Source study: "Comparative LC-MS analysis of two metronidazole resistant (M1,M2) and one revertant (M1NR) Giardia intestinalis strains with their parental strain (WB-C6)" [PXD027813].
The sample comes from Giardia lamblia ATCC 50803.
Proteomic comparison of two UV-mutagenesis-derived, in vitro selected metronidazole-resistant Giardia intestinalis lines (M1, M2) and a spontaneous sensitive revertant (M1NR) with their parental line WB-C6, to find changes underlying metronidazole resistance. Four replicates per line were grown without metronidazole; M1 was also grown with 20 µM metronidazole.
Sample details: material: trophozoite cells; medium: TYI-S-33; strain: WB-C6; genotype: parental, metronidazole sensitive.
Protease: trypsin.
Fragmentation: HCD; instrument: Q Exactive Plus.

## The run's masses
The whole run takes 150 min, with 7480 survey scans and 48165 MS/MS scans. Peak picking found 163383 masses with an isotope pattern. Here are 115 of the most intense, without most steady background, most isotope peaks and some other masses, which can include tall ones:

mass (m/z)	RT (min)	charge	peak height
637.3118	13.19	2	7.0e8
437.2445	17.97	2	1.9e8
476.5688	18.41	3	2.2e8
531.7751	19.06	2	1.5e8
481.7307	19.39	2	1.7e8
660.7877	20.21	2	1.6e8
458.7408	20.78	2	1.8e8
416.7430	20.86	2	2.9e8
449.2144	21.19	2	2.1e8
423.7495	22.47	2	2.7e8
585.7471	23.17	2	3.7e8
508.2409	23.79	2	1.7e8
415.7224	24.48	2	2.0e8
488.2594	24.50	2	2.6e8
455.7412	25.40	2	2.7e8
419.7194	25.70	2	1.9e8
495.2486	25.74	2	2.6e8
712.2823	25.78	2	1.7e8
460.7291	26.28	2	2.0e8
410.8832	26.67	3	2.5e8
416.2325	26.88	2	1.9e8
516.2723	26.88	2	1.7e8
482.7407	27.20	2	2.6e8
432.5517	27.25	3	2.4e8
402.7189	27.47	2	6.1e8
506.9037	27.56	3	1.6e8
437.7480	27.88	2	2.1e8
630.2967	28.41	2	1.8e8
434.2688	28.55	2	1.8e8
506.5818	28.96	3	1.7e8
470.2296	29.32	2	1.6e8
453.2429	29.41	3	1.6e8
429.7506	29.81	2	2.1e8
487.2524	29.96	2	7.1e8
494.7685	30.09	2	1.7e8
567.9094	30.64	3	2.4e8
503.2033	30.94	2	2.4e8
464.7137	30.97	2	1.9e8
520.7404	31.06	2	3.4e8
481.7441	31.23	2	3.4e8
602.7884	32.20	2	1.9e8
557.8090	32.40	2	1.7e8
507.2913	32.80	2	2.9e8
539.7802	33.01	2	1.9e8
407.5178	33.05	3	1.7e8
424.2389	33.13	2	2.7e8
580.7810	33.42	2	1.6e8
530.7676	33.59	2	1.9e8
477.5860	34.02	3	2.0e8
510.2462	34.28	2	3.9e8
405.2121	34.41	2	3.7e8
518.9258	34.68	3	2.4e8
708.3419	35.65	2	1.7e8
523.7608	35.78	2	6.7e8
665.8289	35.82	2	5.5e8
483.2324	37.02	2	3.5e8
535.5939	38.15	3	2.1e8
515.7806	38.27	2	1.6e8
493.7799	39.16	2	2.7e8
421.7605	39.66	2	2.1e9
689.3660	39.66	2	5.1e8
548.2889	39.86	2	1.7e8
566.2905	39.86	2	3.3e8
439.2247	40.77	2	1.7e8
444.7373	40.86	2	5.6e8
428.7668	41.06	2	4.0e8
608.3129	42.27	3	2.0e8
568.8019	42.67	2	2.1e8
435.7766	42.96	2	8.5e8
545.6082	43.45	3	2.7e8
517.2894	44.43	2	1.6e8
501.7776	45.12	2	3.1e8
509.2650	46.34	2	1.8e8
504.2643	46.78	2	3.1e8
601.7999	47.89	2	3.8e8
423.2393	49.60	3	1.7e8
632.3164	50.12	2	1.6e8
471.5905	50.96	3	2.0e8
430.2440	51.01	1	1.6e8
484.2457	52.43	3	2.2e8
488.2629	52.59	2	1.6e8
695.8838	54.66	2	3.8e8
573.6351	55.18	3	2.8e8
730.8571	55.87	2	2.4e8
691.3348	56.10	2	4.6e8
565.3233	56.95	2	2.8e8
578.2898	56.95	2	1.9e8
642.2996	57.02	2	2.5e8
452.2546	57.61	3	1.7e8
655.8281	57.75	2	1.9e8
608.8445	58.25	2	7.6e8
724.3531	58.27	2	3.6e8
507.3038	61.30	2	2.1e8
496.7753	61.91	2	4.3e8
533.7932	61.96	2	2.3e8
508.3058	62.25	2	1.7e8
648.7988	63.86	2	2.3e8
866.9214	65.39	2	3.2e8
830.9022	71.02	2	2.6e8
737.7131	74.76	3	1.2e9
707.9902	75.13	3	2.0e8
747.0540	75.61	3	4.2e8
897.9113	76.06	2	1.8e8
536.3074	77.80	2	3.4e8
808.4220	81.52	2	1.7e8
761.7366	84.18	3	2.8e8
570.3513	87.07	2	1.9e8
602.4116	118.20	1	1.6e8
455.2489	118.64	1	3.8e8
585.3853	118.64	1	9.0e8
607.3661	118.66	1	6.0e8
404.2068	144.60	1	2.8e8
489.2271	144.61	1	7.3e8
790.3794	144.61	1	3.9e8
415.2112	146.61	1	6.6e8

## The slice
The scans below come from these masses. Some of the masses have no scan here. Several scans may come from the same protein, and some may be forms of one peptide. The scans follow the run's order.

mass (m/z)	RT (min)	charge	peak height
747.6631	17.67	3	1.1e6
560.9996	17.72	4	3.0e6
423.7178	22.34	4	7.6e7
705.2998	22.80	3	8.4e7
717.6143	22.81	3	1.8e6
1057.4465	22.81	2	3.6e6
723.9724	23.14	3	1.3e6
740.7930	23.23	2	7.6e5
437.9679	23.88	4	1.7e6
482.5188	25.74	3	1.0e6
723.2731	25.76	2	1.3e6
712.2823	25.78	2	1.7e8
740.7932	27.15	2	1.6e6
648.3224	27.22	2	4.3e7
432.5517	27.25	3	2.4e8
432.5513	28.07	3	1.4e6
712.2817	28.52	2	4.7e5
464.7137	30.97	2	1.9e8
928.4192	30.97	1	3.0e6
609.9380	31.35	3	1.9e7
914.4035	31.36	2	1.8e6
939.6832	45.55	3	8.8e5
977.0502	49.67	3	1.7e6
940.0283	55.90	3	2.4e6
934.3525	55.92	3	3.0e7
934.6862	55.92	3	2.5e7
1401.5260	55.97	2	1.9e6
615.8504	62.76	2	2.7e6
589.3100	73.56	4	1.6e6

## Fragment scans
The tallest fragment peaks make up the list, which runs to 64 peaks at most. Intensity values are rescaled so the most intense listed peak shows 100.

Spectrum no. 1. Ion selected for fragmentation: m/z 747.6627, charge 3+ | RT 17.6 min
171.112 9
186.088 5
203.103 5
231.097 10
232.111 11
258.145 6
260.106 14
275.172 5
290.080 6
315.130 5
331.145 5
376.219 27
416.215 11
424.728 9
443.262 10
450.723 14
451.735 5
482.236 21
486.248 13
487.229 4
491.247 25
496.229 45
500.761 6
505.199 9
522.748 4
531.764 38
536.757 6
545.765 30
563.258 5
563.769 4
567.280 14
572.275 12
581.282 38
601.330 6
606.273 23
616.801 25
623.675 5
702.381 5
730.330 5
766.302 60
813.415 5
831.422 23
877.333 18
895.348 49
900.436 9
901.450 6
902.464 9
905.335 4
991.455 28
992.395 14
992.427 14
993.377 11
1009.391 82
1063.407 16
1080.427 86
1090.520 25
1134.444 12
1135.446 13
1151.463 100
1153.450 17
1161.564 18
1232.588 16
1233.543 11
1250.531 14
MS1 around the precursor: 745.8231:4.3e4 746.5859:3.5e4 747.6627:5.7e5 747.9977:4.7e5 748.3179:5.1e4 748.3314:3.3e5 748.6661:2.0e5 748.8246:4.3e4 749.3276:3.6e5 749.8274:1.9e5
Marked peaks:
y2 +QK 275.172
y3 +T 376.219
y4 +D 491.247
y5 +D 606.273
y6 +C(cam) 766.302
y7 +E 895.348
y8 +N 1009.391
y8(2+) 505.199
y9 +A 1080.427
y10 +A 1151.463
y11 +V 1250.531
b4 443.262
b6 +GT 601.330
b7 +T 702.381
b8 +E 831.422
b8(2+) 416.215
b9 +C(cam) 991.455
b9(2+) 496.229
b10 +V 1090.520
b10(2+) 545.765
b11 +A 1161.564
b11(2+) 581.282
b12 +A 1232.588
b12(2+) 616.801
y2-17 258.145
y7-18 877.333
y9-17 1063.407
y10-17 1134.444
b8-18 813.415
b9-18(2+) 487.229
b10-18(2+) 536.757
b11-18(2+) 572.275
int(VA) 171.112
int(AN) 186.088
int(TT) 203.103
int(TE) 231.097
int(C(cam)V-28) 232.111
int(C(cam)V) 260.106
int(EC(cam)) 290.080
int(ANE) 315.130
int(C(cam)VA) 331.145
y10-17+i 1135.446
Peptide call: KKADGTTEC(cam)VAANEC(cam)DDTQK
Assignment confidence: confident, 99%
Next best: -
From: VSP with INR (GL50803_0014586, A0A644F893)

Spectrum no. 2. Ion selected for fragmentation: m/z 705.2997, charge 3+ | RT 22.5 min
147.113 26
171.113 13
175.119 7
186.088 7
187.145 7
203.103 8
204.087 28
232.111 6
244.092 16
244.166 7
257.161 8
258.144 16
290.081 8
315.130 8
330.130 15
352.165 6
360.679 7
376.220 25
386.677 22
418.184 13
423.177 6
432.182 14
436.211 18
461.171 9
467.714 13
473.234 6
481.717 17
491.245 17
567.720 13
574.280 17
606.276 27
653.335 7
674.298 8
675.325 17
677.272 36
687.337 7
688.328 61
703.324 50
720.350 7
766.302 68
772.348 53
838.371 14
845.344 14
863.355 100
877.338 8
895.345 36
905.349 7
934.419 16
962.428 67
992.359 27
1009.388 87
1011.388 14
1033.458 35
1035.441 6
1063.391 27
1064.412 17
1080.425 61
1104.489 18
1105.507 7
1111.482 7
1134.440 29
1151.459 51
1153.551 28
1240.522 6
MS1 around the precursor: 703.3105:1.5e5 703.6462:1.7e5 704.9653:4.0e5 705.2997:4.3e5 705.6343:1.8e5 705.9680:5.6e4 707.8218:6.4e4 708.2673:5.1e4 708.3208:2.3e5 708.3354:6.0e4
Marked peaks:
y1 +K 147.113
y3 +TQ 376.220
y4 +D 491.245
y5 +D 606.276
y6 +C(cam) 766.302
y7 +E 895.345
y8 +N 1009.388
y9 +A 1080.425
y10 +A 1151.459
b5 473.234
b6 +T 574.280
b7 +E 703.324
b7(2+) 352.165
b8 +C(cam) 863.355
b8(2+) 432.182
b9 +V 962.428
b9(2+) 481.717
b10 +A 1033.458
b11 +A 1104.489
b13(2+) +NE 674.298
y2-18 257.161
y2-17 258.144
y7-18 877.338
y8-17 992.359
y9-17 1063.391
y10-17 1134.440
y10-17(2+) 567.720
b8-18 845.344
b8-18(2+) 423.177
a7 675.325
int(VA) 171.113
int(AN) 186.088
int(TT) 203.103
int(NE) 244.092
int(EC(cam)) 290.081
int(ANE) 315.130
Peptide call: KADGTTEC(cam)VAANEC(cam)DDTQK isolated at M+1
Assignment confidence: confident, 99%
Next best: -
From: VSP with INR (GL50803_0014586, A0A644F893)

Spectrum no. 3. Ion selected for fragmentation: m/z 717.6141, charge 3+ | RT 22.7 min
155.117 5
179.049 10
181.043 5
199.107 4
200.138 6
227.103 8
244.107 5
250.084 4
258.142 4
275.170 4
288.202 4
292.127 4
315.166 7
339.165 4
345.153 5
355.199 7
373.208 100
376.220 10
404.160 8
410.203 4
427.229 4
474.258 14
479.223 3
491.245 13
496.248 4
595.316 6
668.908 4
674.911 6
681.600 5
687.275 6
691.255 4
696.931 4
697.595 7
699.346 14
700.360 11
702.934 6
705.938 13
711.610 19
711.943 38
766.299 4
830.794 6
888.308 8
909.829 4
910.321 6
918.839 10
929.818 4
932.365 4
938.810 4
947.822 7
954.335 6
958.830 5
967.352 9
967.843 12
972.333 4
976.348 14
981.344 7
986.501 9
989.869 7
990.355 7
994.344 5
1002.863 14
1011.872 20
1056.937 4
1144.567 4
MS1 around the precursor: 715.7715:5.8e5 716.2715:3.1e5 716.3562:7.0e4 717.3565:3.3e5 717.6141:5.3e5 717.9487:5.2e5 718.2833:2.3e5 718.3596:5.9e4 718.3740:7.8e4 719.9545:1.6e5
Marked peaks:
y2 +QK 275.170
y3 +T 376.220
y4 +D 491.245
y6 +C(cam)D 766.299
y16(2+) 918.839
y17(2+) +D 976.348
y18(2+) +A 1011.872
y18(3+) 674.911
b2 +KA 200.138
b3 +D 315.166
b15(2+) 830.794
b16(2+) +D 888.308
b18(2+) +TQ 1002.863
y2-17 258.142
y16-18(2+) 909.829
y16-17(2+) 910.321
y17-18(2+) 967.352
y17-17(2+) 967.843
b17-18(2+) 929.818
b18-17(2+) 994.344
parent-18(3+) 711.610
parent-17(3+) 711.943
Peptide call: KADGTTEC(cam)VAANEC(cam)DDTQK with a calcium ion in place of two protons (+37.947 Da); the site is not settled
Assignment confidence: possible, 40%
Next best: -
From: VSP with INR (GL50803_0014586, A0A644F893), if the peptide is right

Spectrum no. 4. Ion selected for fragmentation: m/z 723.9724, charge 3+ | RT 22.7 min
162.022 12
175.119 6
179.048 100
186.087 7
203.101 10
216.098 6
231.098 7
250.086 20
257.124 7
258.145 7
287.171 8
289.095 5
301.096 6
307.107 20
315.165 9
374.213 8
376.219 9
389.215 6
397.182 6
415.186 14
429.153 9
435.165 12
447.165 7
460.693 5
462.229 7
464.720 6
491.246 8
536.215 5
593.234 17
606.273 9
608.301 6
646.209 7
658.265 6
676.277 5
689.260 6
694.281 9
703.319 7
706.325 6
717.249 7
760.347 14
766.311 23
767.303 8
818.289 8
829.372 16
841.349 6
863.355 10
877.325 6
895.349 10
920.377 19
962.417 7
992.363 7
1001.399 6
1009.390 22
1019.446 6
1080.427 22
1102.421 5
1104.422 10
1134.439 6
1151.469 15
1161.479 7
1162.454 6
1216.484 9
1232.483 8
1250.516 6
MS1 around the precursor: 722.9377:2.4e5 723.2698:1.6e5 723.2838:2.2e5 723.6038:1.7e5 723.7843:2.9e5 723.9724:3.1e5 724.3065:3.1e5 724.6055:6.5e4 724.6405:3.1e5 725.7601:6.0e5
Marked peaks:
y3 +TQK 376.219
y4 +D 491.246
y5 +D 606.273
y6 +C(cam) 766.311
y7 +E 895.349
y8 +N 1009.390
y9 +A 1080.427
y10 +A 1151.469
b3 +KAD 315.165
b7 760.347
b8 +C(cam) 920.377
b8(2+) 460.693
b9 +V 1019.446
y2-17 258.145
y8-17 992.363
y10-17 1134.439
a3 287.171
int(AAN) 257.124
Peptide call: KADGTTE(cam)C(cam)VAANEC(cam)DDTQK
Assignment confidence: unlikely, 35%
Next best: (cam)-KADGTTEC(cam)VAANEC(cam)DDTQK [unlikely, 25%]; KAD(cam)GTTEC(cam)VAANEC(cam)DDTQK [unlikely, 10%]
Positional isomers that this scan does not fully resolve.
From: VSP with INR (GL50803_0014586, A0A644F893), if the peptide is right

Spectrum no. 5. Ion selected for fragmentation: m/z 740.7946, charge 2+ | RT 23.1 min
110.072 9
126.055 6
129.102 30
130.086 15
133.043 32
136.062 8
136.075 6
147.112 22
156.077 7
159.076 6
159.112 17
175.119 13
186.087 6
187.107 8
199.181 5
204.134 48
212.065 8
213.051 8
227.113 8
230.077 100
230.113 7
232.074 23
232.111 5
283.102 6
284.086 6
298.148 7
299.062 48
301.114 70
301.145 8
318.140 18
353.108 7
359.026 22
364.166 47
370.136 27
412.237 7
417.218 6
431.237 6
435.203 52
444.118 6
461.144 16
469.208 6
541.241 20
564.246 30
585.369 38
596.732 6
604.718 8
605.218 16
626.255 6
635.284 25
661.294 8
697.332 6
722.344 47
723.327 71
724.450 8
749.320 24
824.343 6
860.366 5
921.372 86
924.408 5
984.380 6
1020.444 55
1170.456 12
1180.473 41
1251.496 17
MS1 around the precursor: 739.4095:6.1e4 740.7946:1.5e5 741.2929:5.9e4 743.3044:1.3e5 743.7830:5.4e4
Marked peaks:
y1 +K 147.112
y2 +G 204.134
y3 +C(cam) 364.166
y4 +A 435.203
y5 +E 564.246
y6 +A 635.284
y6(2+) 318.140
y7 +N 749.320
y8 +D(cam) 921.372
y9 +V 1020.444
y10 +C(cam) 1180.473
y11 +A 1251.496
y11(2+) 626.255
b2 +DN 230.077
b3 +A 301.114
b4 +C(cam) 461.144
y1-18 129.102
y1-17 130.086
y2-17 187.107
b2-18 212.065
b2-17 213.051
b3-18 283.102
b3-17 284.086
b4-17 444.118
int(NA) 186.087
int(AC(cam)) 232.074
C(cam) immonium 133.043
Peptide call: DNAC(cam)VD(cam)NAEAC(cam)GK
Assignment confidence: probable, 90%
Next best: -
From: VSP with INR (GL50803_0014586, A0A644F893)

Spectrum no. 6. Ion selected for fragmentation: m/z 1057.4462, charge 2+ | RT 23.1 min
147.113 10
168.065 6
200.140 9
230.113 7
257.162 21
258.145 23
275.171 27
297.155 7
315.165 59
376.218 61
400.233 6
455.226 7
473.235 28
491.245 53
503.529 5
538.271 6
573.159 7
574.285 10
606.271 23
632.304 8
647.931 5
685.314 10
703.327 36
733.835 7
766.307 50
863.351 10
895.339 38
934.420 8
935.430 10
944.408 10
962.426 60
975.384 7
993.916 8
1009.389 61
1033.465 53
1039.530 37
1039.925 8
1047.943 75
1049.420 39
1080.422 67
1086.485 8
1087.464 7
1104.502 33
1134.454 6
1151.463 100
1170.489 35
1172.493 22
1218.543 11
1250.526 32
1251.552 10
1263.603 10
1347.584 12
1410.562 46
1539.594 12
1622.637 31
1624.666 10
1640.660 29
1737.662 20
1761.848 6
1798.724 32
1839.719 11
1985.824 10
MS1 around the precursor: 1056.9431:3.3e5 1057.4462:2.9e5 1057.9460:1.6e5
Marked peaks:
y1 +K 147.113
y2 +Q 275.171
y3 +T 376.218
y4 +D 491.245
y5 +D 606.271
y6 +C(cam) 766.307
y7 +E 895.339
y8 +N 1009.389
y9 +A 1080.422
y10 +A 1151.463
y11 +V 1250.526
y12 +C(cam) 1410.562
y13 +E 1539.594
y14 +T 1640.660
y16 +GT 1798.724
b2 +KA 200.140
b3 +D 315.165
b5 +GT 473.235
b6 +T 574.285
b7 +E 703.327
b8 +C(cam) 863.351
b9 +V 962.426
b10 +A 1033.465
b11 +A 1104.502
b12 +N 1218.543
b13 +E 1347.584
b15 +C(cam)D 1622.637
b16 +D 1737.662
y2-18 257.162
y2-17 258.145
y10-17 1134.454
b3-18 297.155
b5-18 455.226
b7-18 685.314
b9-18 944.408
b11-18 1086.485
b11-17 1087.464
b18-17(2+) 975.384
parent-18(2+) 1047.943
int(TQ) 230.113
Peptide call: KADGTTEC(cam)VAANEC(cam)DDTQK isolated at M+1
Assignment confidence: confident, 99%
Next best: -
From: VSP with INR (GL50803_0014586, A0A644F893)

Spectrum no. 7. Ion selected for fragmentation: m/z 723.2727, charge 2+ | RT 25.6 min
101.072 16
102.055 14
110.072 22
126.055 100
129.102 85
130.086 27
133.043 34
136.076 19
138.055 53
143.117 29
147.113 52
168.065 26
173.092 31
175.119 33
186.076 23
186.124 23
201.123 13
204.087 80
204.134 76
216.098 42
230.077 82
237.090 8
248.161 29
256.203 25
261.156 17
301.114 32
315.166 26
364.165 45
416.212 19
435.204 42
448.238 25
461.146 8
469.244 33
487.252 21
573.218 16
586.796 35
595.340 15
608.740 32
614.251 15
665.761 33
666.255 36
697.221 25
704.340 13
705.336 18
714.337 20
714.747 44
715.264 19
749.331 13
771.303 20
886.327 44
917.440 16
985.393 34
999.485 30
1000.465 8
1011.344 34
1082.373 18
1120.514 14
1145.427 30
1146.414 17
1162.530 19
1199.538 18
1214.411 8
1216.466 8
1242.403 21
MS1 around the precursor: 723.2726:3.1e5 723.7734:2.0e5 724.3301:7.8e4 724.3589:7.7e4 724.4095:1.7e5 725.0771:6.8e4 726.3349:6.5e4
Against scan 5, this peptide measures about 35.04 Da lighter. The peaks in common include that scan's b2, b3, b4, y1, y2, y3, y4 and y7. Shifted by that mass, divided by the ion's charge: that scan's y8 to 886.327, y9 to 985.393, y10 to 1145.427, y11 to 1216.466, y11(2+) to 608.740.
Marked peaks:
y1 +K 147.113
y2 +G 204.134
y3 +C(cam) 364.165
y4 +A 435.204
y7 +NAE 749.331
y8 +D(na) 886.327
y9 +V 985.393
y10 +C(cam) 1145.427
y10(2+) 573.218
y11 +A 1216.466
y11(2+) 608.740
y12(2+) +N 665.761
b2 +DN 230.077
b3 +A 301.114
b4 +C(cam) 461.146
b6 +VD(na) 697.221
b9 +NAE 1011.344
b10 +A 1082.373
b11 +C(cam) 1242.403
y1-18 129.102
y1-17 130.086
y2-18 186.124
a11 1214.411
parent-17(2+) 714.747
E immonium 102.055
C(cam) immonium 133.043
Peptide call: DNAC(cam)VDNAEAC(cam)GK and a sodium ion in place of a proton (+21.982 Da), position not fixed by the fragments
Assignment confidence: probable, 90%
Next best: -
From: VSP with INR (GL50803_0014586, A0A644F893)

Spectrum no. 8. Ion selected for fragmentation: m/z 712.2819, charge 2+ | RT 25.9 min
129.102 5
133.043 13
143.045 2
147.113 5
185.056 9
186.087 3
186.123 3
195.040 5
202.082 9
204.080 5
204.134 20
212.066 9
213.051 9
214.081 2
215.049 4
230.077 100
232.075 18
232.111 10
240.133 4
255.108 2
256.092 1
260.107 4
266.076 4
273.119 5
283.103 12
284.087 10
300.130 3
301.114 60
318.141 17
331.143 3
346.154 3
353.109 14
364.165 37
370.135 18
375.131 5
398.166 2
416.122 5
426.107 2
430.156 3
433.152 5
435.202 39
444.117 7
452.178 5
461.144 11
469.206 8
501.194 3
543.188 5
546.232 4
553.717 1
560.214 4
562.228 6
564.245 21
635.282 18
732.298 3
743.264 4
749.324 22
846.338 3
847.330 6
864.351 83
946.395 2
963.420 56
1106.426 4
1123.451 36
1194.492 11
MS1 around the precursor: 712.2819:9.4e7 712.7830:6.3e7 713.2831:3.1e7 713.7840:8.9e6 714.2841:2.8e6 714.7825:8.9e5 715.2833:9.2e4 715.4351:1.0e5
Compared with scan 5, this peptide measures about 57.03 Da lighter. The peaks in common include that scan's y1, y2, y3, y4, y5, y6, y6(2+) and y7. Moved by the same mass: that scan's y8 to 864.351, y9 to 963.420, y10 to 1123.451, y11 to 1194.492.
Marked peaks:
y1 +K 147.113
y2 +G 204.134
y3 +C(cam) 364.165
y4 +A 435.202
y5 +E 564.245
y6 +A 635.282
y6(2+) 318.141
y7 +N 749.324
y8 +D 864.351
y9 +V 963.420
y10 +C(cam) 1123.451
y10(2+) 562.228
y11 +A 1194.492
b2 +DN 230.077
b3 +A 301.114
b4 +C(cam) 461.144
b5 +V 560.214
y1-18 129.102
y2-18 186.123
y3-18 346.154
y5-18 546.232
y7-17 732.298
y8-18 846.338
y8-17 847.330
y9-17 946.395
y10-17 1106.426
y10-17(2+) 553.717
b2-18 212.066
b2-17 213.051
b3-18 283.103
b3-17 284.087
b4-17 444.117
b5-17 543.188
a2 202.082
a3 273.119
a4 433.152
int(NA) 186.087
int(AC(cam)-28) 204.080
int(AC(cam)) 232.075
int(C(cam)V-28) 232.111
int(C(cam)V) 260.107
int(AC(cam)V) 331.143
int(C(cam)VD) 375.131
int(DNAE) 430.156
C(cam) immonium 133.043
Peptide call: DNAC(cam)VDNAEAC(cam)GK
Assignment confidence: confident, 99%
Next best: -
From: VSP with INR (GL50803_0014586, A0A644F893)

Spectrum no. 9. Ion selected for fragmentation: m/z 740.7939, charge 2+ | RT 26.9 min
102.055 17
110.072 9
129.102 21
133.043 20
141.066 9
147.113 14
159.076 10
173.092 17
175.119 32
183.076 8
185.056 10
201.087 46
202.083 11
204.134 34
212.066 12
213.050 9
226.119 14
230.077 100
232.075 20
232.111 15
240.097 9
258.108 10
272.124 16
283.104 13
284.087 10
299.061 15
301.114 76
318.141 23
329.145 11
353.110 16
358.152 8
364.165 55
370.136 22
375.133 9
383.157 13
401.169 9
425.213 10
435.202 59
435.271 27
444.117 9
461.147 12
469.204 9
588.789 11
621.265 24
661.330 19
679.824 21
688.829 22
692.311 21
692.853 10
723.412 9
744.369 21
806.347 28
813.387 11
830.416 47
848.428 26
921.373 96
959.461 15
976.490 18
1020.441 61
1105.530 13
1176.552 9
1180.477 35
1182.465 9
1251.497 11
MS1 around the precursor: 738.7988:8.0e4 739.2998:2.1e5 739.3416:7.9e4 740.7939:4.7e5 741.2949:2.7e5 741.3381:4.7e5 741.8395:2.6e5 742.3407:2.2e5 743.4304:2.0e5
The same precursor as scan 5, but 4 min later. A modification may sit on another residue here, which would move the fragments between the two sites. The peaks in common include scan 5's b4, y1, y2, y3, y4, y8, y9 and y10.
Marked peaks:
y1 +K 147.113
y2 +G 204.134
y3 +C(cam) 364.165
y4 +A 435.202
y5 +E(cam) 621.265
y7 +NA 806.347
y8 +D 921.373
y9 +V 1020.441
y10 +C(cam) 1180.477
b2 +DN 230.077
b3 +A 301.114
b4 +C(cam) 461.147
y1-18 129.102
b2-18 212.066
b2-17 213.050
b3-18 283.104
b3-17 284.087
b4-17 444.117
a2 202.083
int(AC(cam)) 232.075
int(AE(cam)-18) 240.097
int(AE(cam)) 258.108
int(VDN) 329.145
int(C(cam)VD) 375.133
C(cam) immonium 133.043
Peptide call: DNAC(cam)VDNAE(cam)AC(cam)GK
Assignment confidence: likely, 75%
Next best: -
From: VSP with INR (GL50803_0014586, A0A644F893), if the peptide is right

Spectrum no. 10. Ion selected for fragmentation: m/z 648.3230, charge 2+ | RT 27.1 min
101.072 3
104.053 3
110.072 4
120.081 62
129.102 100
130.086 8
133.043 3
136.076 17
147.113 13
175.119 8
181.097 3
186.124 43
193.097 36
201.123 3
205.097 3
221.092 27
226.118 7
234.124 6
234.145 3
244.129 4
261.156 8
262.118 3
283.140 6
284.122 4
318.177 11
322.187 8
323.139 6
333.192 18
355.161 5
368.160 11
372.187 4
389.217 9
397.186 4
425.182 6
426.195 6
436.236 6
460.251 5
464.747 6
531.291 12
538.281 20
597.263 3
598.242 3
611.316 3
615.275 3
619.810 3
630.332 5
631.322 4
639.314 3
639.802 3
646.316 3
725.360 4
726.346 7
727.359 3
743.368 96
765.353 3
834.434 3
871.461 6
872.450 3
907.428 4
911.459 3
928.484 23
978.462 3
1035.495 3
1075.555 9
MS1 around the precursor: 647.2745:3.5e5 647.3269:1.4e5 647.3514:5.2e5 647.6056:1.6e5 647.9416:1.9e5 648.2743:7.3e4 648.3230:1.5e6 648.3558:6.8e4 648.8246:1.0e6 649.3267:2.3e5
Marked peaks:
y1 +K 147.113
y2 +N 261.156
y3 +G 318.177
y4 +A 389.217
y5 +A 460.251
y6 +A 531.291
y7 +D 646.316
y8 +P 743.368
y8(2+) 372.187
y9 +K 871.461
y9(2+) 436.236
y10 +G 928.484
y10(2+) 464.747
y11 +F 1075.555
y11(2+) 538.281
y12(2+) +Y 619.810
b2 +GY 221.092
b3 +F 368.160
b4 +G 425.182
b7 +KPD 765.353
b9 +AA 907.428
b10 +A 978.462
b11 +G 1035.495
y1-18 129.102
y1-17 130.086
y2-17 244.129
y8-18 725.360
y8-17 726.346
y10-17 911.459
a2 193.097
a4 397.186
parent-18(2+) 639.314
int(GK) 186.124
int(FG) 205.097
int(PDA) 284.122
int(FGK) 333.192
int(PDAA) 355.161
int(PDAAA) 426.195
F immonium 120.081
Y immonium 136.076
Peptide call: GYFGKPDAAAGNK
Assignment confidence: confident, 99%
Next best: -
From: VSP with INR (GL50803_0014586, A0A644F893)

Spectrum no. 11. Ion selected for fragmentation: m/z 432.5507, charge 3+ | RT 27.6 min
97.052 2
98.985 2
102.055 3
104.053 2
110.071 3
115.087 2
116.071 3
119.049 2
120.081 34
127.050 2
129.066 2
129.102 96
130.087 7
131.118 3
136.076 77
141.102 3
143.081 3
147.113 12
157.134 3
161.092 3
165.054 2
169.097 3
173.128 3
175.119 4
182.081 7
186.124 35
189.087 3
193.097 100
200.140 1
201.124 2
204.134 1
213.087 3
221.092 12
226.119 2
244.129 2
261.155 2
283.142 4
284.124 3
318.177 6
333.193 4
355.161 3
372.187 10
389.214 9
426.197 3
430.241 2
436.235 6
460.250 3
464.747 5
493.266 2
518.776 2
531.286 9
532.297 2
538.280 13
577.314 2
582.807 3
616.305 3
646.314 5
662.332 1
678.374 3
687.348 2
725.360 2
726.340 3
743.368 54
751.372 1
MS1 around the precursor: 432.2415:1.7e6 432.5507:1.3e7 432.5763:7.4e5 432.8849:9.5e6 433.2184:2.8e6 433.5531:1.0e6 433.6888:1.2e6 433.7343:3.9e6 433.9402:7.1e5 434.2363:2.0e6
The same neutral mass as scan 10, in a different charge state. Shared peaks include scan 10's y5, y6, y7, y8, y8(2+), y9(2+), y10(2+) and y11(2+).
Marked peaks:
y1 +K 147.113
y2 +N 261.155
y3 +G 318.177
y4 +A 389.214
y5 +A 460.250
y6 +A 531.286
y7 +D 646.314
y8 +P 743.368
y8(2+) 372.187
y9(2+) +K 436.235
y10(2+) +G 464.747
y11(2+) +F 538.280
b2 +GY 221.092
y1-18 129.102
y1-17 130.087
y2-17 244.129
y8-18 725.360
y8-17 726.340
a2 193.097
int(AA-28) 115.087
int(AG) 129.066
int(AA) 143.081
int(GK) 186.124
int(PD) 213.087
int(PDA) 284.124
int(FGK) 333.193
int(PDAA) 355.161
int(PDAAA) 426.197
int(FGKP) 430.241
F immonium 120.081
Y immonium 136.076
Peptide call: GYFGKPDAAAGNK
Assignment confidence: confident, 99%
Next best: -
From: VSP with INR (GL50803_0014586, A0A644F893)

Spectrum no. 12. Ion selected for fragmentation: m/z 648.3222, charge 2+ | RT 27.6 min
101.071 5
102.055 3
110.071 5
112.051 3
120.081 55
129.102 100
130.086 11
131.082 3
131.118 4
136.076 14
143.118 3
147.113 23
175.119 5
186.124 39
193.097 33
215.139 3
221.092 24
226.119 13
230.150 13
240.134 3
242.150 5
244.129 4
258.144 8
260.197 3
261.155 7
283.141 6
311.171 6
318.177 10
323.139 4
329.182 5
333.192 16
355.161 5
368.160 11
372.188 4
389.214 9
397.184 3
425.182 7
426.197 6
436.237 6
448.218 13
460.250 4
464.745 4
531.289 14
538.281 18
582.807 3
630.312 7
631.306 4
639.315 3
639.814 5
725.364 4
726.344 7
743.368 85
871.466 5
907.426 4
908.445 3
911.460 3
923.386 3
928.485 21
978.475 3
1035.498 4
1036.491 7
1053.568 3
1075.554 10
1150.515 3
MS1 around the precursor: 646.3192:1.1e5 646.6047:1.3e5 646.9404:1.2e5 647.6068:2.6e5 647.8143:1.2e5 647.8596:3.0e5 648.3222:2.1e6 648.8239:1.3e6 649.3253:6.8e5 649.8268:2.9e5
The same neutral mass as scan 11, in a different charge state and at about the same time. Shared peaks include that scan's y4, y5, y6, y8, y8(2+), y9(2+), y10(2+) and y11(2+).
Marked peaks:
y1 +K 147.113
y2 +N 261.155
y3 +G 318.177
y4 +A 389.214
y5 +A 460.250
y6 +A 531.289
y8 +PD 743.368
y8(2+) 372.188
y9 +K 871.466
y9(2+) 436.237
y10 +G 928.485
y10(2+) 464.745
y11 +F 1075.554
y11(2+) 538.281
b2 +GY 221.092
b3 +F 368.160
b4 +G 425.182
b9 907.426
b10 +A 978.475
b11 +G 1035.498
y1-18 129.102
y1-17 130.086
y2-17 244.129
y8-18 725.364
y8-17 726.344
y10-17 911.460
a2 193.097
a4 397.184
parent-18(2+) 639.315
parent-17(2+) 639.814
int(GK) 186.124
int(FGK) 333.192
int(PDAA) 355.161
int(PDAAA) 426.197
F immonium 120.081
Y immonium 136.076
Peptide call: GYFGKPDAAAGNK
Assignment confidence: confident, 99%
Next best: -
From: VSP with INR (GL50803_0014586, A0A644F893)

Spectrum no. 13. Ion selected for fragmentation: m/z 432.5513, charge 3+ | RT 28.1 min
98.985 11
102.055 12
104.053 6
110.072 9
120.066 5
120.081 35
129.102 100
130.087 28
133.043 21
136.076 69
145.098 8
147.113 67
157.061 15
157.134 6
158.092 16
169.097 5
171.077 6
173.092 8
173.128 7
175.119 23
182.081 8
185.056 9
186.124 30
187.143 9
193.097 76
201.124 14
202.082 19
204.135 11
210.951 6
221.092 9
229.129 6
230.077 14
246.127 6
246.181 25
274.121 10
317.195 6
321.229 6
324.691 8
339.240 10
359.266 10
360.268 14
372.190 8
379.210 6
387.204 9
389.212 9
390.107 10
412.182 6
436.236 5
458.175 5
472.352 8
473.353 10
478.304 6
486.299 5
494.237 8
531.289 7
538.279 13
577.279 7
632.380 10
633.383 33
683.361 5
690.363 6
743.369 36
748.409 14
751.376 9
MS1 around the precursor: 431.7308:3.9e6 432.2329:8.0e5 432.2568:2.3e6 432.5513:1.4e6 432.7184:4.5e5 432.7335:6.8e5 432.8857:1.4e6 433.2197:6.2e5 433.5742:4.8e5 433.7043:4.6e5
Same neutral mass as scan 10, in a different charge state. Shared peaks include that scan's b2, y1, y4, y6, y8, y8(2+), y9(2+) and y11(2+).
Marked peaks:
y1 +K 147.113
y4 +AGN 389.212
y6 +AA 531.289
y8 +PD 743.369
y8(2+) 372.190
y9(2+) +K 436.236
y11(2+) +FG 538.279
b2 +GY 221.092
y1-18 129.102
y1-17 130.087
a2 193.097
F immonium 120.081
Y immonium 136.076
Peptide call: GYFGKPDAAAGNK
Assignment confidence: confident, 98%
Next best: -
From: VSP with INR (GL50803_0014586, A0A644F893)

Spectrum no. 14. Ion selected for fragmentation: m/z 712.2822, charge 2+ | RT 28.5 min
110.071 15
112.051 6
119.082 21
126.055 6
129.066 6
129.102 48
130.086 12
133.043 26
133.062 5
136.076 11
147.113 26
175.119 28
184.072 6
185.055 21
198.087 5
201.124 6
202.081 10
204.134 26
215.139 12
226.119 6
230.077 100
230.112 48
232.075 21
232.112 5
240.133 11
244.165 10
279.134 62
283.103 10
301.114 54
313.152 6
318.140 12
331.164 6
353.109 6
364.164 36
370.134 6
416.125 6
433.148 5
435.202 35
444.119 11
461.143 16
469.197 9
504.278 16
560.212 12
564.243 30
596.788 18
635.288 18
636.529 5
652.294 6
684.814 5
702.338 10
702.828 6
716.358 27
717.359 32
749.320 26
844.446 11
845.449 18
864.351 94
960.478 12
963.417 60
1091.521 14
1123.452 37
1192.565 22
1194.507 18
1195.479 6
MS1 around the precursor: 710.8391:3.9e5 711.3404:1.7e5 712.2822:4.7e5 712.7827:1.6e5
Same precursor as scan 8, but 3 min later. Recurring here: that scan's y4, y5, y6, y6(2+), y7, y8, y9 and y10.
Marked peaks:
y1 +K 147.113
y2 +G 204.134
y3 +C(cam) 364.164
y4 +A 435.202
y5 +E 564.243
y6 +A 635.288
y6(2+) 318.140
y7 +N 749.320
y8 +D 864.351
y9 +V 963.417
y10 +C(cam) 1123.452
b2 +DN 230.077
b3 +A 301.114
b4 +C(cam) 461.143
b5 +V 560.212
y1-18 129.102
y1-17 130.086
b3-18 283.103
b4-17 444.119
a2 202.081
a4 433.148
int(AC(cam)) 232.075
C(cam) immonium 133.043
Peptide call: DNAC(cam)VDNAEAC(cam)GK
Assignment confidence: confident, 99%
Next best: -
From: VSP with INR (GL50803_0014586, A0A644F893)
Likely co-fragmented peptide: TQTMDKPDDLTR, charge 2, m/z 710.84; its peaks: y1 175.119, b2 230.112, b3 331.164, y4 504.278, y6 716.358, y7 844.446

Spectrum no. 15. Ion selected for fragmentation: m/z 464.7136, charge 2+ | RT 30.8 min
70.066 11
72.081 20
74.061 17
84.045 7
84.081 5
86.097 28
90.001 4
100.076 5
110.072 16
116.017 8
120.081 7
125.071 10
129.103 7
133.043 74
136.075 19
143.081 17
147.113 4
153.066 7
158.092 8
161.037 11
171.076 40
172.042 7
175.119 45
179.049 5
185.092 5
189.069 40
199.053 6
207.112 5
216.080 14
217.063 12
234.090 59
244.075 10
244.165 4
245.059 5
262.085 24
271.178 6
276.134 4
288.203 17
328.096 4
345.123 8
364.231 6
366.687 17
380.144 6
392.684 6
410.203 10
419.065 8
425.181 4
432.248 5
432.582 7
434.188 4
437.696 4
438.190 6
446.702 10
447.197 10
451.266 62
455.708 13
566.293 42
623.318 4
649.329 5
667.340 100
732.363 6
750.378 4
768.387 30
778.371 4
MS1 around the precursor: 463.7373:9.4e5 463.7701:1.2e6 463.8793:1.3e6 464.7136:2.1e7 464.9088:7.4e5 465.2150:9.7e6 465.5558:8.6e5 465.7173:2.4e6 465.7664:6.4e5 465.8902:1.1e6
Marked peaks:
y1 +R 175.119
y2 +L 288.203
y3 +Y 451.266
y4 +D 566.293
y5 +T 667.340
y6 +T 768.387
b2 +C(cam)T 262.085
y1-17 158.092
y2-17 271.178
y5-18 649.329
y6-18 750.378
b2-18 244.075
b3-18 345.123
a1 133.043
a2 234.090
parent-18(2+) 455.708
int(TDY) 380.144
T immonium 74.061
L/I immonium 86.097
Y immonium 136.075
Peptide call: C(cam)TTDYLR
Assignment confidence: confident, 99%
Next best: -
From: VSP with INR (GL50803_0014586, A0A644F893)

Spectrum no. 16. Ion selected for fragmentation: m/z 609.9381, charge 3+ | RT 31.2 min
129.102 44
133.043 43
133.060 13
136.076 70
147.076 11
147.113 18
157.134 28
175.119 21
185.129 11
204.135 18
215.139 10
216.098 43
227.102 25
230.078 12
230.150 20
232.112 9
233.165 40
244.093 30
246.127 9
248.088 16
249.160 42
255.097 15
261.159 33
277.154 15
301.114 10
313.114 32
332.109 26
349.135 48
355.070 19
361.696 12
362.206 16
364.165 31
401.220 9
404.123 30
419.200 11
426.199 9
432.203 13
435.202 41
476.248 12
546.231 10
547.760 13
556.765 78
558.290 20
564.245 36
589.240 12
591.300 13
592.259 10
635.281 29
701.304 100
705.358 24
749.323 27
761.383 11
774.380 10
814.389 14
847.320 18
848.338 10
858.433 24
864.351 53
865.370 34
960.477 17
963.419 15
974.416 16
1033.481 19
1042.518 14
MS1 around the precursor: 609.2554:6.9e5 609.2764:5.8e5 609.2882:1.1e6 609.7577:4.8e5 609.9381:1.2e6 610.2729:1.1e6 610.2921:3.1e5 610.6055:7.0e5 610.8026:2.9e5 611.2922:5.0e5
Against scan 5, this peptide measures about 347.22 Da heavier. Recurring here: scan 5's y1, y2, y3, y4, y5, y6 and y7.
Marked peaks:
y1 +K 147.113
y2 +G 204.135
y3 +C(cam) 364.165
y4 +A 435.202
y5 +E 564.245
y6 +A 635.281
y7 +N 749.323
y8 +D 864.351
y9 +V 963.419
b2 +YL 277.154
b6 705.358
y1-18 129.102
y5-18 546.231
y8-17 847.320
y11-17(2+) 589.240
a2 249.160
int(DNA) 301.114
C(cam) immonium 133.043
Y immonium 136.076
Peptide call: YLKDNAC(cam)VDNAEAC(cam)GK
Assignment confidence: confident, 99%
Next best: -
From: VSP with INR (GL50803_0014586, A0A644F893)

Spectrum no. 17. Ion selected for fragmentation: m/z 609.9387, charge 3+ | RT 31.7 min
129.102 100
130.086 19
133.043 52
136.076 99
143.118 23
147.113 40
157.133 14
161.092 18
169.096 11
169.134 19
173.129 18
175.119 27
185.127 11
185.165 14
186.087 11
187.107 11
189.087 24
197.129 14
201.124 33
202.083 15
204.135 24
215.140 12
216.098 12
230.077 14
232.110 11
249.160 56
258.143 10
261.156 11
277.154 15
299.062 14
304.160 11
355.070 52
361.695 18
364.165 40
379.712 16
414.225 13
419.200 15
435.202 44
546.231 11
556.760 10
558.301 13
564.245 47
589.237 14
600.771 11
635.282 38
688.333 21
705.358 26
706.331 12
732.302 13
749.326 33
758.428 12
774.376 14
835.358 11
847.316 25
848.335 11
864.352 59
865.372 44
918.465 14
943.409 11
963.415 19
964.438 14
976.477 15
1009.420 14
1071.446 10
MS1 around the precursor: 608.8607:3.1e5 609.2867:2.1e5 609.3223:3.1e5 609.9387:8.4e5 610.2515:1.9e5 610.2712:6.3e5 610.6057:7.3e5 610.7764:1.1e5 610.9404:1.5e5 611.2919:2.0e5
Same precursor as scan 16. Recurring here: scan 16's y2, y3, y4, y5, y6, y7, y8 and y9.
Marked peaks:
y1 +K 147.113
y2 +G 204.135
y3 +C(cam) 364.165
y4 +A 435.202
y5 +E 564.245
y6 +A 635.282
y7 +N 749.326
y8 +D 864.352
y9 +V 963.415
b2 +YL 277.154
b6 705.358
y1-18 129.102
y1-17 130.086
y2-17 187.107
y5-18 546.231
y7-17 732.302
y11-17(2+) 589.237
b6-17 688.333
a2 249.160
int(NA) 186.087
int(DN-28) 202.083
int(DN) 230.077
C(cam) immonium 133.043
Y immonium 136.076
Peptide call: YLKDNAC(cam)VDNAEAC(cam)GK
Assignment confidence: confident, 99%
Next best: -
From: VSP with INR (GL50803_0014586, A0A644F893)

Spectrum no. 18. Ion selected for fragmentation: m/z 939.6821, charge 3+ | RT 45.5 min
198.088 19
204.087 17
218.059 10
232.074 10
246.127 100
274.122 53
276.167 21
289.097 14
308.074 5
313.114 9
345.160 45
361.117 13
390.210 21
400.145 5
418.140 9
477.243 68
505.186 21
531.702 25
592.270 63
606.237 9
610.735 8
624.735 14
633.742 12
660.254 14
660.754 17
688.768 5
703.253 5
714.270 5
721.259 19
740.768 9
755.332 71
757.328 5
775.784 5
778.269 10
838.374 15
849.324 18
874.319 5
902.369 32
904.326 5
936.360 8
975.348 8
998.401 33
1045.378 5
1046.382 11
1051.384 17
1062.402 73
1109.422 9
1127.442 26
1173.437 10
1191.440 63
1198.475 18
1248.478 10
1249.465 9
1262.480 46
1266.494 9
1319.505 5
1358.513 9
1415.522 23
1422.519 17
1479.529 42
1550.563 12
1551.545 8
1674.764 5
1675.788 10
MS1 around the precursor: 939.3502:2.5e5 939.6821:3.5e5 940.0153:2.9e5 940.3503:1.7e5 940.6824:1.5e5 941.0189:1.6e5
Marked peaks:
y2 +TR 276.167
y3 +N 390.210
y4 +S 477.243
y5 +D 592.270
y6 +Y 755.332
y7 +M(ox) 902.369
y8 +C(cam) 1062.402
y8(2+) 531.702
y9 +E 1191.440
y10 +A 1262.480
y11 +C(cam) 1422.519
y12 +G 1479.529
y13 +A 1550.563
y13(2+) 775.784
b2 +C(cam)I 274.122
b3 +A 345.160
b4 +C(cam) 505.186
b5 +T 606.237
b6 +D 721.259
b7 +Q 849.324
b8 +S 936.360
b9 +D 1051.384
y7-64 838.374
y8-64 998.401
y8-17 1045.378
y9-64 1127.442
y9-18 1173.437
y10-64 1198.475
y11-64 1358.513
y16-18(2+) 874.319
y18-18(2+) 975.348
b6-18 703.253
b13-18 1319.505
a2 246.127
int(GC(cam)) 218.059
int(AC(cam)) 232.074
int(AGC(cam)) 289.097
int(C(cam)M(ox)) 308.074
int(C(cam)AE) 361.117
int(GC(cam)AE) 418.140
y8-17+i 1046.382
Peptide call: C(cam)IAC(cam)TDQSDGGTAGC(cam)AEC(cam)M(ox)YDSNTR isolated at M+1
Assignment confidence: confident, 99%
Next best: -
From: VSP with INR (GL50803_0014586, A0A644F893)

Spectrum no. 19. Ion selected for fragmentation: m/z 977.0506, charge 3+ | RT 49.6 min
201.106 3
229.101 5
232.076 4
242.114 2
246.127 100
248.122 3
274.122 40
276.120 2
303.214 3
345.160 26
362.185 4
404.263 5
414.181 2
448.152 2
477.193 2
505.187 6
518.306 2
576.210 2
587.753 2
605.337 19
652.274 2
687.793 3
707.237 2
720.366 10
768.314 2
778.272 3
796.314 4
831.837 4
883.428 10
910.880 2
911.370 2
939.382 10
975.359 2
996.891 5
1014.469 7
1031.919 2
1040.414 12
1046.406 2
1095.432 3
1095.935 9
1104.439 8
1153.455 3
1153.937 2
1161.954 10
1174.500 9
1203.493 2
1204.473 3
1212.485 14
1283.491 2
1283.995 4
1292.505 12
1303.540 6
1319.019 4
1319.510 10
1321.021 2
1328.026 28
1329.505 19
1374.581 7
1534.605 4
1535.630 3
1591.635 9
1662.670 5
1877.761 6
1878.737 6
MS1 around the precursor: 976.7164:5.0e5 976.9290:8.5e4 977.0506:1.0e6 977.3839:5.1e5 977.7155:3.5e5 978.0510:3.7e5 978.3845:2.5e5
Marked peaks:
y2 +RK 303.214
y3 +T 404.263
y4 +N 518.306
y5 +S 605.337
y6 +D 720.366
y7 +Y 883.428
y8 +M 1014.469
y9 +C(cam) 1174.500
y9(2+) 587.753
y10 +E 1303.540
y10(2+) 652.274
y11 +A 1374.581
y11(2+) 687.793
y12 +C(cam) 1534.605
y13 +G 1591.635
y13(2+) 796.314
y14 +A 1662.670
y14(2+) 831.837
y16(2+) +GT 910.880
y17 +G 1877.761
y17(2+) 939.382
y18(2+) +D 996.891
y19(2+) +S 1040.414
y20(2+) +Q 1104.439
y21(2+) +D 1161.954
y22(2+) +T 1212.485
y23(2+) +C(cam) 1292.505
y24(2+) +A 1328.026
b2 +C(cam)I 274.122
b3 +A 345.160
b4 +C(cam) 505.187
y20-18(2+) 1095.432
y20-17(2+) 1095.935
y21-17(2+) 1153.455
y23-18(2+) 1283.491
y23-17(2+) 1283.995
y24-18(2+) 1319.019
b13-18 1319.510
a2 246.127
a4 477.193
int(AC(cam)) 232.076
int(AC(cam)TD) 448.152
Peptide call: C(cam)IAC(cam)TDQSDGGTAGC(cam)AEC(cam)MYDSNTRK isolated at M+1
Assignment confidence: confident, 99%
Next best: -
From: VSP with INR (GL50803_0014586, A0A644F893)

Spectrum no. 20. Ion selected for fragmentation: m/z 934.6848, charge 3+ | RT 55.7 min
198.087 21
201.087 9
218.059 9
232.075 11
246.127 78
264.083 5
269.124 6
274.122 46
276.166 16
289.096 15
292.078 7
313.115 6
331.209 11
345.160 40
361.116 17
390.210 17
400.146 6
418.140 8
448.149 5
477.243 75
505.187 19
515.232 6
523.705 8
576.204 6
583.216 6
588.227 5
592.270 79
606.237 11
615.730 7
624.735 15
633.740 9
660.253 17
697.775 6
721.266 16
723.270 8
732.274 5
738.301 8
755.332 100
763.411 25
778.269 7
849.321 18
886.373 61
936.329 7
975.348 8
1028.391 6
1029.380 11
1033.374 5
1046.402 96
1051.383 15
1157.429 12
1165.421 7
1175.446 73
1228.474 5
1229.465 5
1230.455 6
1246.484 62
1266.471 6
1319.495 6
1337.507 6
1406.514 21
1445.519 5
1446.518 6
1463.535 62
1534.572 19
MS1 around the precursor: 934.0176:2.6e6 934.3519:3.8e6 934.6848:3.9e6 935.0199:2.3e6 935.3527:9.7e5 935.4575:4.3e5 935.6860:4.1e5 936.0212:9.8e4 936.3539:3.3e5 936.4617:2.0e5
Marked peaks:
y2 +TR 276.166
y3 +N 390.210
y4 +S 477.243
y5 +D 592.270
y6 +Y 755.332
y7 +M 886.373
y8 +C(cam) 1046.402
y8(2+) 523.705
y9 +E 1175.446
y9(2+) 588.227
y10 +A 1246.484
y11 +C(cam) 1406.514
y12 +G 1463.535
y12(2+) 732.274
y13 +A 1534.572
b2 +C(cam)I 274.122
b3 +A 345.160
b4 +C(cam) 505.187
b5 +T 606.237
b6 +D 721.266
b7 +Q 849.321
b9 +SD 1051.383
b11 +GG 1165.421
b12 +T 1266.471
b13 +A 1337.507
y6-17 738.301
y8-18 1028.391
y8-17 1029.380
y9-18 1157.429
y10-18 1228.474
y10-17 1229.465
y12-18 1445.519
y12-17 1446.518
y12-18(2+) 723.270
b9-18 1033.374
b13-18 1319.495
a2 246.127
int(AE) 201.087
int(GC(cam)) 218.059
int(AC(cam)) 232.075
int(C(cam)M-28) 264.083
int(AGC(cam)) 289.096
int(C(cam)M) 292.078
int(C(cam)AE) 361.116
int(GC(cam)AE) 418.140
int(AC(cam)TD) 448.149
Peptide call: C(cam)IAC(cam)TDQSDGGTAGC(cam)AEC(cam)MYDSNTR isolated at M+2
Assignment confidence: confident, 99%
Next best: -
From: VSP with INR (GL50803_0014586, A0A644F893)

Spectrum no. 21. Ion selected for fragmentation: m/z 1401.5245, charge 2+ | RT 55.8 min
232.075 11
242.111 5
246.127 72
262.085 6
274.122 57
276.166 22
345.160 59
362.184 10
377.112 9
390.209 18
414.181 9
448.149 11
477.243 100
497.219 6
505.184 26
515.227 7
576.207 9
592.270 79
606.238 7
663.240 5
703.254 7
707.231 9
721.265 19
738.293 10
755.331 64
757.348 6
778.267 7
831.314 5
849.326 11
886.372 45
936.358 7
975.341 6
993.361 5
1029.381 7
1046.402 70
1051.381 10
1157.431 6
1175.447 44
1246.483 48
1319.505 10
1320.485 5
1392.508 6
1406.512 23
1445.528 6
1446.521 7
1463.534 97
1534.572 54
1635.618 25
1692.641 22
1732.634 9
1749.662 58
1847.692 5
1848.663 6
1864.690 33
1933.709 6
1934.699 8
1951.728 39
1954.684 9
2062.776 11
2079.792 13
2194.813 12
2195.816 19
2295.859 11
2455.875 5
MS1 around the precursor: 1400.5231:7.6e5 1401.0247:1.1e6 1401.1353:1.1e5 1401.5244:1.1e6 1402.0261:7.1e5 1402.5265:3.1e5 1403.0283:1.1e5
Marked peaks:
y2 +TR 276.166
y3 +N 390.209
y4 +S 477.243
y5 +D 592.270
y6 +Y 755.331
y7 +M 886.372
y8 +C(cam) 1046.402
y9 +E 1175.447
y10 +A 1246.483
y11 +C(cam) 1406.512
y12 +G 1463.534
y13 +A 1534.572
y14 +T 1635.618
y15 +G 1692.641
y16 +G 1749.662
y17 +D 1864.690
y18 +S 1951.728
y19 +Q 2079.792
y20 +D 2194.813
y21 +T 2295.859
y22 +C(cam) 2455.875
b2 +C(cam)I 274.122
b3 +A 345.160
b4 +C(cam) 505.184
b5 +T 606.238
b6 +D 721.265
b7 +Q 849.326
b8 +S 936.358
b9 +D 1051.381
y8-17 1029.381
y9-18 1157.431
y12-18 1445.528
y12-17 1446.521
y16-17 1732.634
y18-18 1933.709
y18-17 1934.699
b6-18 703.254
b7-18 831.314
b13-18 1319.505
a2 246.127
int(AC(cam)) 232.075
int(C(cam)T) 262.085
int(C(cam)TD) 377.112
int(AC(cam)TD) 448.149
y20+i 2195.816
Peptide call: C(cam)IAC(cam)TDQSDGGTAGC(cam)AEC(cam)MYDSNTR isolated at M+2
Assignment confidence: confident, 99%
Next best: -
From: VSP with INR (GL50803_0014586, A0A644F893)

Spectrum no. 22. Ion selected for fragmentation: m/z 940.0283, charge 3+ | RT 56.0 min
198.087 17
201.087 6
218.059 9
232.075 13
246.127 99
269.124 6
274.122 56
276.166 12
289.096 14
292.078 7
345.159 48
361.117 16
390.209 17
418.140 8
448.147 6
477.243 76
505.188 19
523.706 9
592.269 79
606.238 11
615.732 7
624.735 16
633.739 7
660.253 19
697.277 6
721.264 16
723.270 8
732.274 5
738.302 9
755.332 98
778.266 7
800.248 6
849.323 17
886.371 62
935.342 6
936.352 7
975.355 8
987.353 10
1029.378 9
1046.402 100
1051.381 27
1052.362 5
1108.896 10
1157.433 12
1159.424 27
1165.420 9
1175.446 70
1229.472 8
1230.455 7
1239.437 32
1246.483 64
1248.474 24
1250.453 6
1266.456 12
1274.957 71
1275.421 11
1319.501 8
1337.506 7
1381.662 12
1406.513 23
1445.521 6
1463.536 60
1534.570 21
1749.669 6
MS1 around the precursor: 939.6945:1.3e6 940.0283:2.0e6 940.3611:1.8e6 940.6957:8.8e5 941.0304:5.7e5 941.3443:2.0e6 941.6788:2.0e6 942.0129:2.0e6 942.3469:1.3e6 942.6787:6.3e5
Marked peaks:
y2 +TR 276.166
y3 +N 390.209
y4 +S 477.243
y5 +D 592.269
y6 +Y 755.332
b2 +C(cam)I 274.122
b3 +A 345.159
b4 +C(cam) 505.188
b5 +T 606.238
b6 +D 721.264
b7 +Q 849.323
b8 +S 936.352
b9 +D 1051.381
b11 +GG 1165.420
b13 +TA 1337.506
y6-17 738.302
y18-18(2+) 975.355
b13-18 1319.501
a2 246.127
int(AE) 201.087
int(GC(cam)) 218.059
int(AC(cam)) 232.075
int(AGC(cam)) 289.096
int(C(cam)AE) 361.117
int(GC(cam)AE) 418.140
int(AC(cam)TD) 448.147
Peptide call: C(cam)IAC(cam)TDQSDGGTAGC(cam)AEC(cam)M(ox)YDSNTR isolated at M+2
Assignment confidence: probable, 90%
Next best: -
From: VSP with INR (GL50803_0014586, A0A644F893)

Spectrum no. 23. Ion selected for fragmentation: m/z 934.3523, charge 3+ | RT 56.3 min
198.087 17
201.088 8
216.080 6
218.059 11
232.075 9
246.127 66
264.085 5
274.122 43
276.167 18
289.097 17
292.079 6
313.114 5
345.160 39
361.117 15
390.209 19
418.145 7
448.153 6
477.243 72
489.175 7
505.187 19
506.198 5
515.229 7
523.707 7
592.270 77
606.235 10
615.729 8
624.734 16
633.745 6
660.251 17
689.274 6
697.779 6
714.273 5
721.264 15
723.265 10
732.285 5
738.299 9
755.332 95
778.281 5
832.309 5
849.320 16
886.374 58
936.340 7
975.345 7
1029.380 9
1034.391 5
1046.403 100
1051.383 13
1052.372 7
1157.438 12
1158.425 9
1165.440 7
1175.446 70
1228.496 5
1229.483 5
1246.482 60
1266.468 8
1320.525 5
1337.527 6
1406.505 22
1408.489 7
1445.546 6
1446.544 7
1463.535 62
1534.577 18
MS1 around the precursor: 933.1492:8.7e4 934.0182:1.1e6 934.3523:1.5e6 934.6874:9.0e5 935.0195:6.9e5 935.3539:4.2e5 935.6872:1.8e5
Marked peaks:
y2 +TR 276.167
y3 +N 390.209
y4 +S 477.243
y5 +D 592.270
y6 +Y 755.332
y7 +M 886.374
y8 +C(cam) 1046.403
y8(2+) 523.707
y9 +E 1175.446
y10 +A 1246.482
y11 +C(cam) 1406.505
y12 +G 1463.535
y13 +A 1534.577
b2 +C(cam)I 274.122
b3 +A 345.160
b4 +C(cam) 505.187
b5 +T 606.235
b6 +D 721.264
b7 +Q 849.320
b9 +SD 1051.383
b12 +GGT 1266.468
y6-17 738.299
y8-17 1029.380
y9-18 1157.438
y9-17 1158.425
y12-18(2+) 723.265
a2 246.127
int(AE) 201.088
int(GC(cam)) 218.059
int(AC(cam)) 232.075
int(C(cam)M-28) 264.085
int(AGC(cam)) 289.097
int(C(cam)M) 292.079
int(C(cam)AE) 361.117
int(AC(cam)TD) 448.153
Peptide call: C(cam)IAC(cam)TDQSDGGTAGC(cam)AEC(cam)MYDSNTR isolated at M+1
Assignment confidence: confident, 99%
Next best: -
From: VSP with INR (GL50803_0014586, A0A644F893)

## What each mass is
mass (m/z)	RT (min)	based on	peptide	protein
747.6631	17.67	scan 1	KKADGTTEC(cam)VAANEC(cam)DDTQK	VSP with INR (A0A644F893)
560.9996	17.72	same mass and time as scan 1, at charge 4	KKADGTTEC(cam)VAANEC(cam)DDTQK	VSP with INR (A0A644F893)
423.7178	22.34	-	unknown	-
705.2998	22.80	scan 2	KADGTTEC(cam)VAANEC(cam)DDTQK isolated at M+1	VSP with INR (A0A644F893)
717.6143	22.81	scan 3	KADGTTEC(cam)VAANEC(cam)DDTQK with a calcium ion in place of two protons (+37.947 Da); the site is not settled (only a guess)	VSP with INR (A0A644F893), if the peptide is right
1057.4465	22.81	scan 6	KADGTTEC(cam)VAANEC(cam)DDTQK isolated at M+1	VSP with INR (A0A644F893)
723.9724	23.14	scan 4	KADGTTE(cam)C(cam)VAANEC(cam)DDTQK (only a guess)	VSP with INR (A0A644F893), if the peptide is right
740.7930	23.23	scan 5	DNAC(cam)VD(cam)NAEAC(cam)GK	VSP with INR (A0A644F893)
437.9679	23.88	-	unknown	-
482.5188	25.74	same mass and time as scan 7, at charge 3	DNAC(cam)VDNAEAC(cam)GK, carrying a sodium ion in place of a proton (+21.982 Da) at an undetermined site	VSP with INR (A0A644F893)
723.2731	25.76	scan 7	DNAC(cam)VDNAEAC(cam)GK with a sodium ion in place of a proton (+21.982 Da); the site is not settled	VSP with INR (A0A644F893)
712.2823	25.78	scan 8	DNAC(cam)VDNAEAC(cam)GK	VSP with INR (A0A644F893)
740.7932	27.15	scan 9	DNAC(cam)VDNAE(cam)AC(cam)GK (uncertain)	VSP with INR (A0A644F893), if the peptide is right
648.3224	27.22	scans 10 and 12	GYFGKPDAAAGNK	VSP with INR (A0A644F893)
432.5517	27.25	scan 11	GYFGKPDAAAGNK	VSP with INR (A0A644F893)
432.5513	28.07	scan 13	GYFGKPDAAAGNK	VSP with INR (A0A644F893)
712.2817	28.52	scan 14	DNAC(cam)VDNAEAC(cam)GK	VSP with INR (A0A644F893)
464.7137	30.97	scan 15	C(cam)TTDYLR	VSP with INR (A0A644F893)
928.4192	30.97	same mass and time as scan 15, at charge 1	C(cam)TTDYLR	VSP with INR (A0A644F893)
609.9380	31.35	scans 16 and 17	YLKDNAC(cam)VDNAEAC(cam)GK	VSP with INR (A0A644F893)
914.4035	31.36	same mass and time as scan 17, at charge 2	YLKDNAC(cam)VDNAEAC(cam)GK	VSP with INR (A0A644F893)
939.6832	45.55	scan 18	C(cam)IAC(cam)TDQSDGGTAGC(cam)AEC(cam)M(ox)YDSNTR isolated at M+1	VSP with INR (A0A644F893)
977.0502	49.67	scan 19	C(cam)IAC(cam)TDQSDGGTAGC(cam)AEC(cam)MYDSNTRK isolated at M+1	VSP with INR (A0A644F893)
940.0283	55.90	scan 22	C(cam)IAC(cam)TDQSDGGTAGC(cam)AEC(cam)M(ox)YDSNTR isolated at M+2	VSP with INR (A0A644F893)
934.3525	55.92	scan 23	C(cam)IAC(cam)TDQSDGGTAGC(cam)AEC(cam)MYDSNTR isolated at M+1	VSP with INR (A0A644F893)
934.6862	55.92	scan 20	C(cam)IAC(cam)TDQSDGGTAGC(cam)AEC(cam)MYDSNTR isolated at M+2	VSP with INR (A0A644F893)
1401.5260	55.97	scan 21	C(cam)IAC(cam)TDQSDGGTAGC(cam)AEC(cam)MYDSNTR isolated at M+2	VSP with INR (A0A644F893)
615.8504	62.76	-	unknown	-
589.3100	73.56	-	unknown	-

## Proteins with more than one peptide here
- Scans 1, 2, 5, 6, 7, 8, 10, 11, 12, 13, 14, 15, 16, 17, 18, 19, 20, 21, 22 and 23: 8 peptides of VSP with INR (GL50803_0014586, A0A644F893). These scans cover residues 183-237 and 243-269 of its 719 residues. Scans 3, 4 and 9 may belong here too.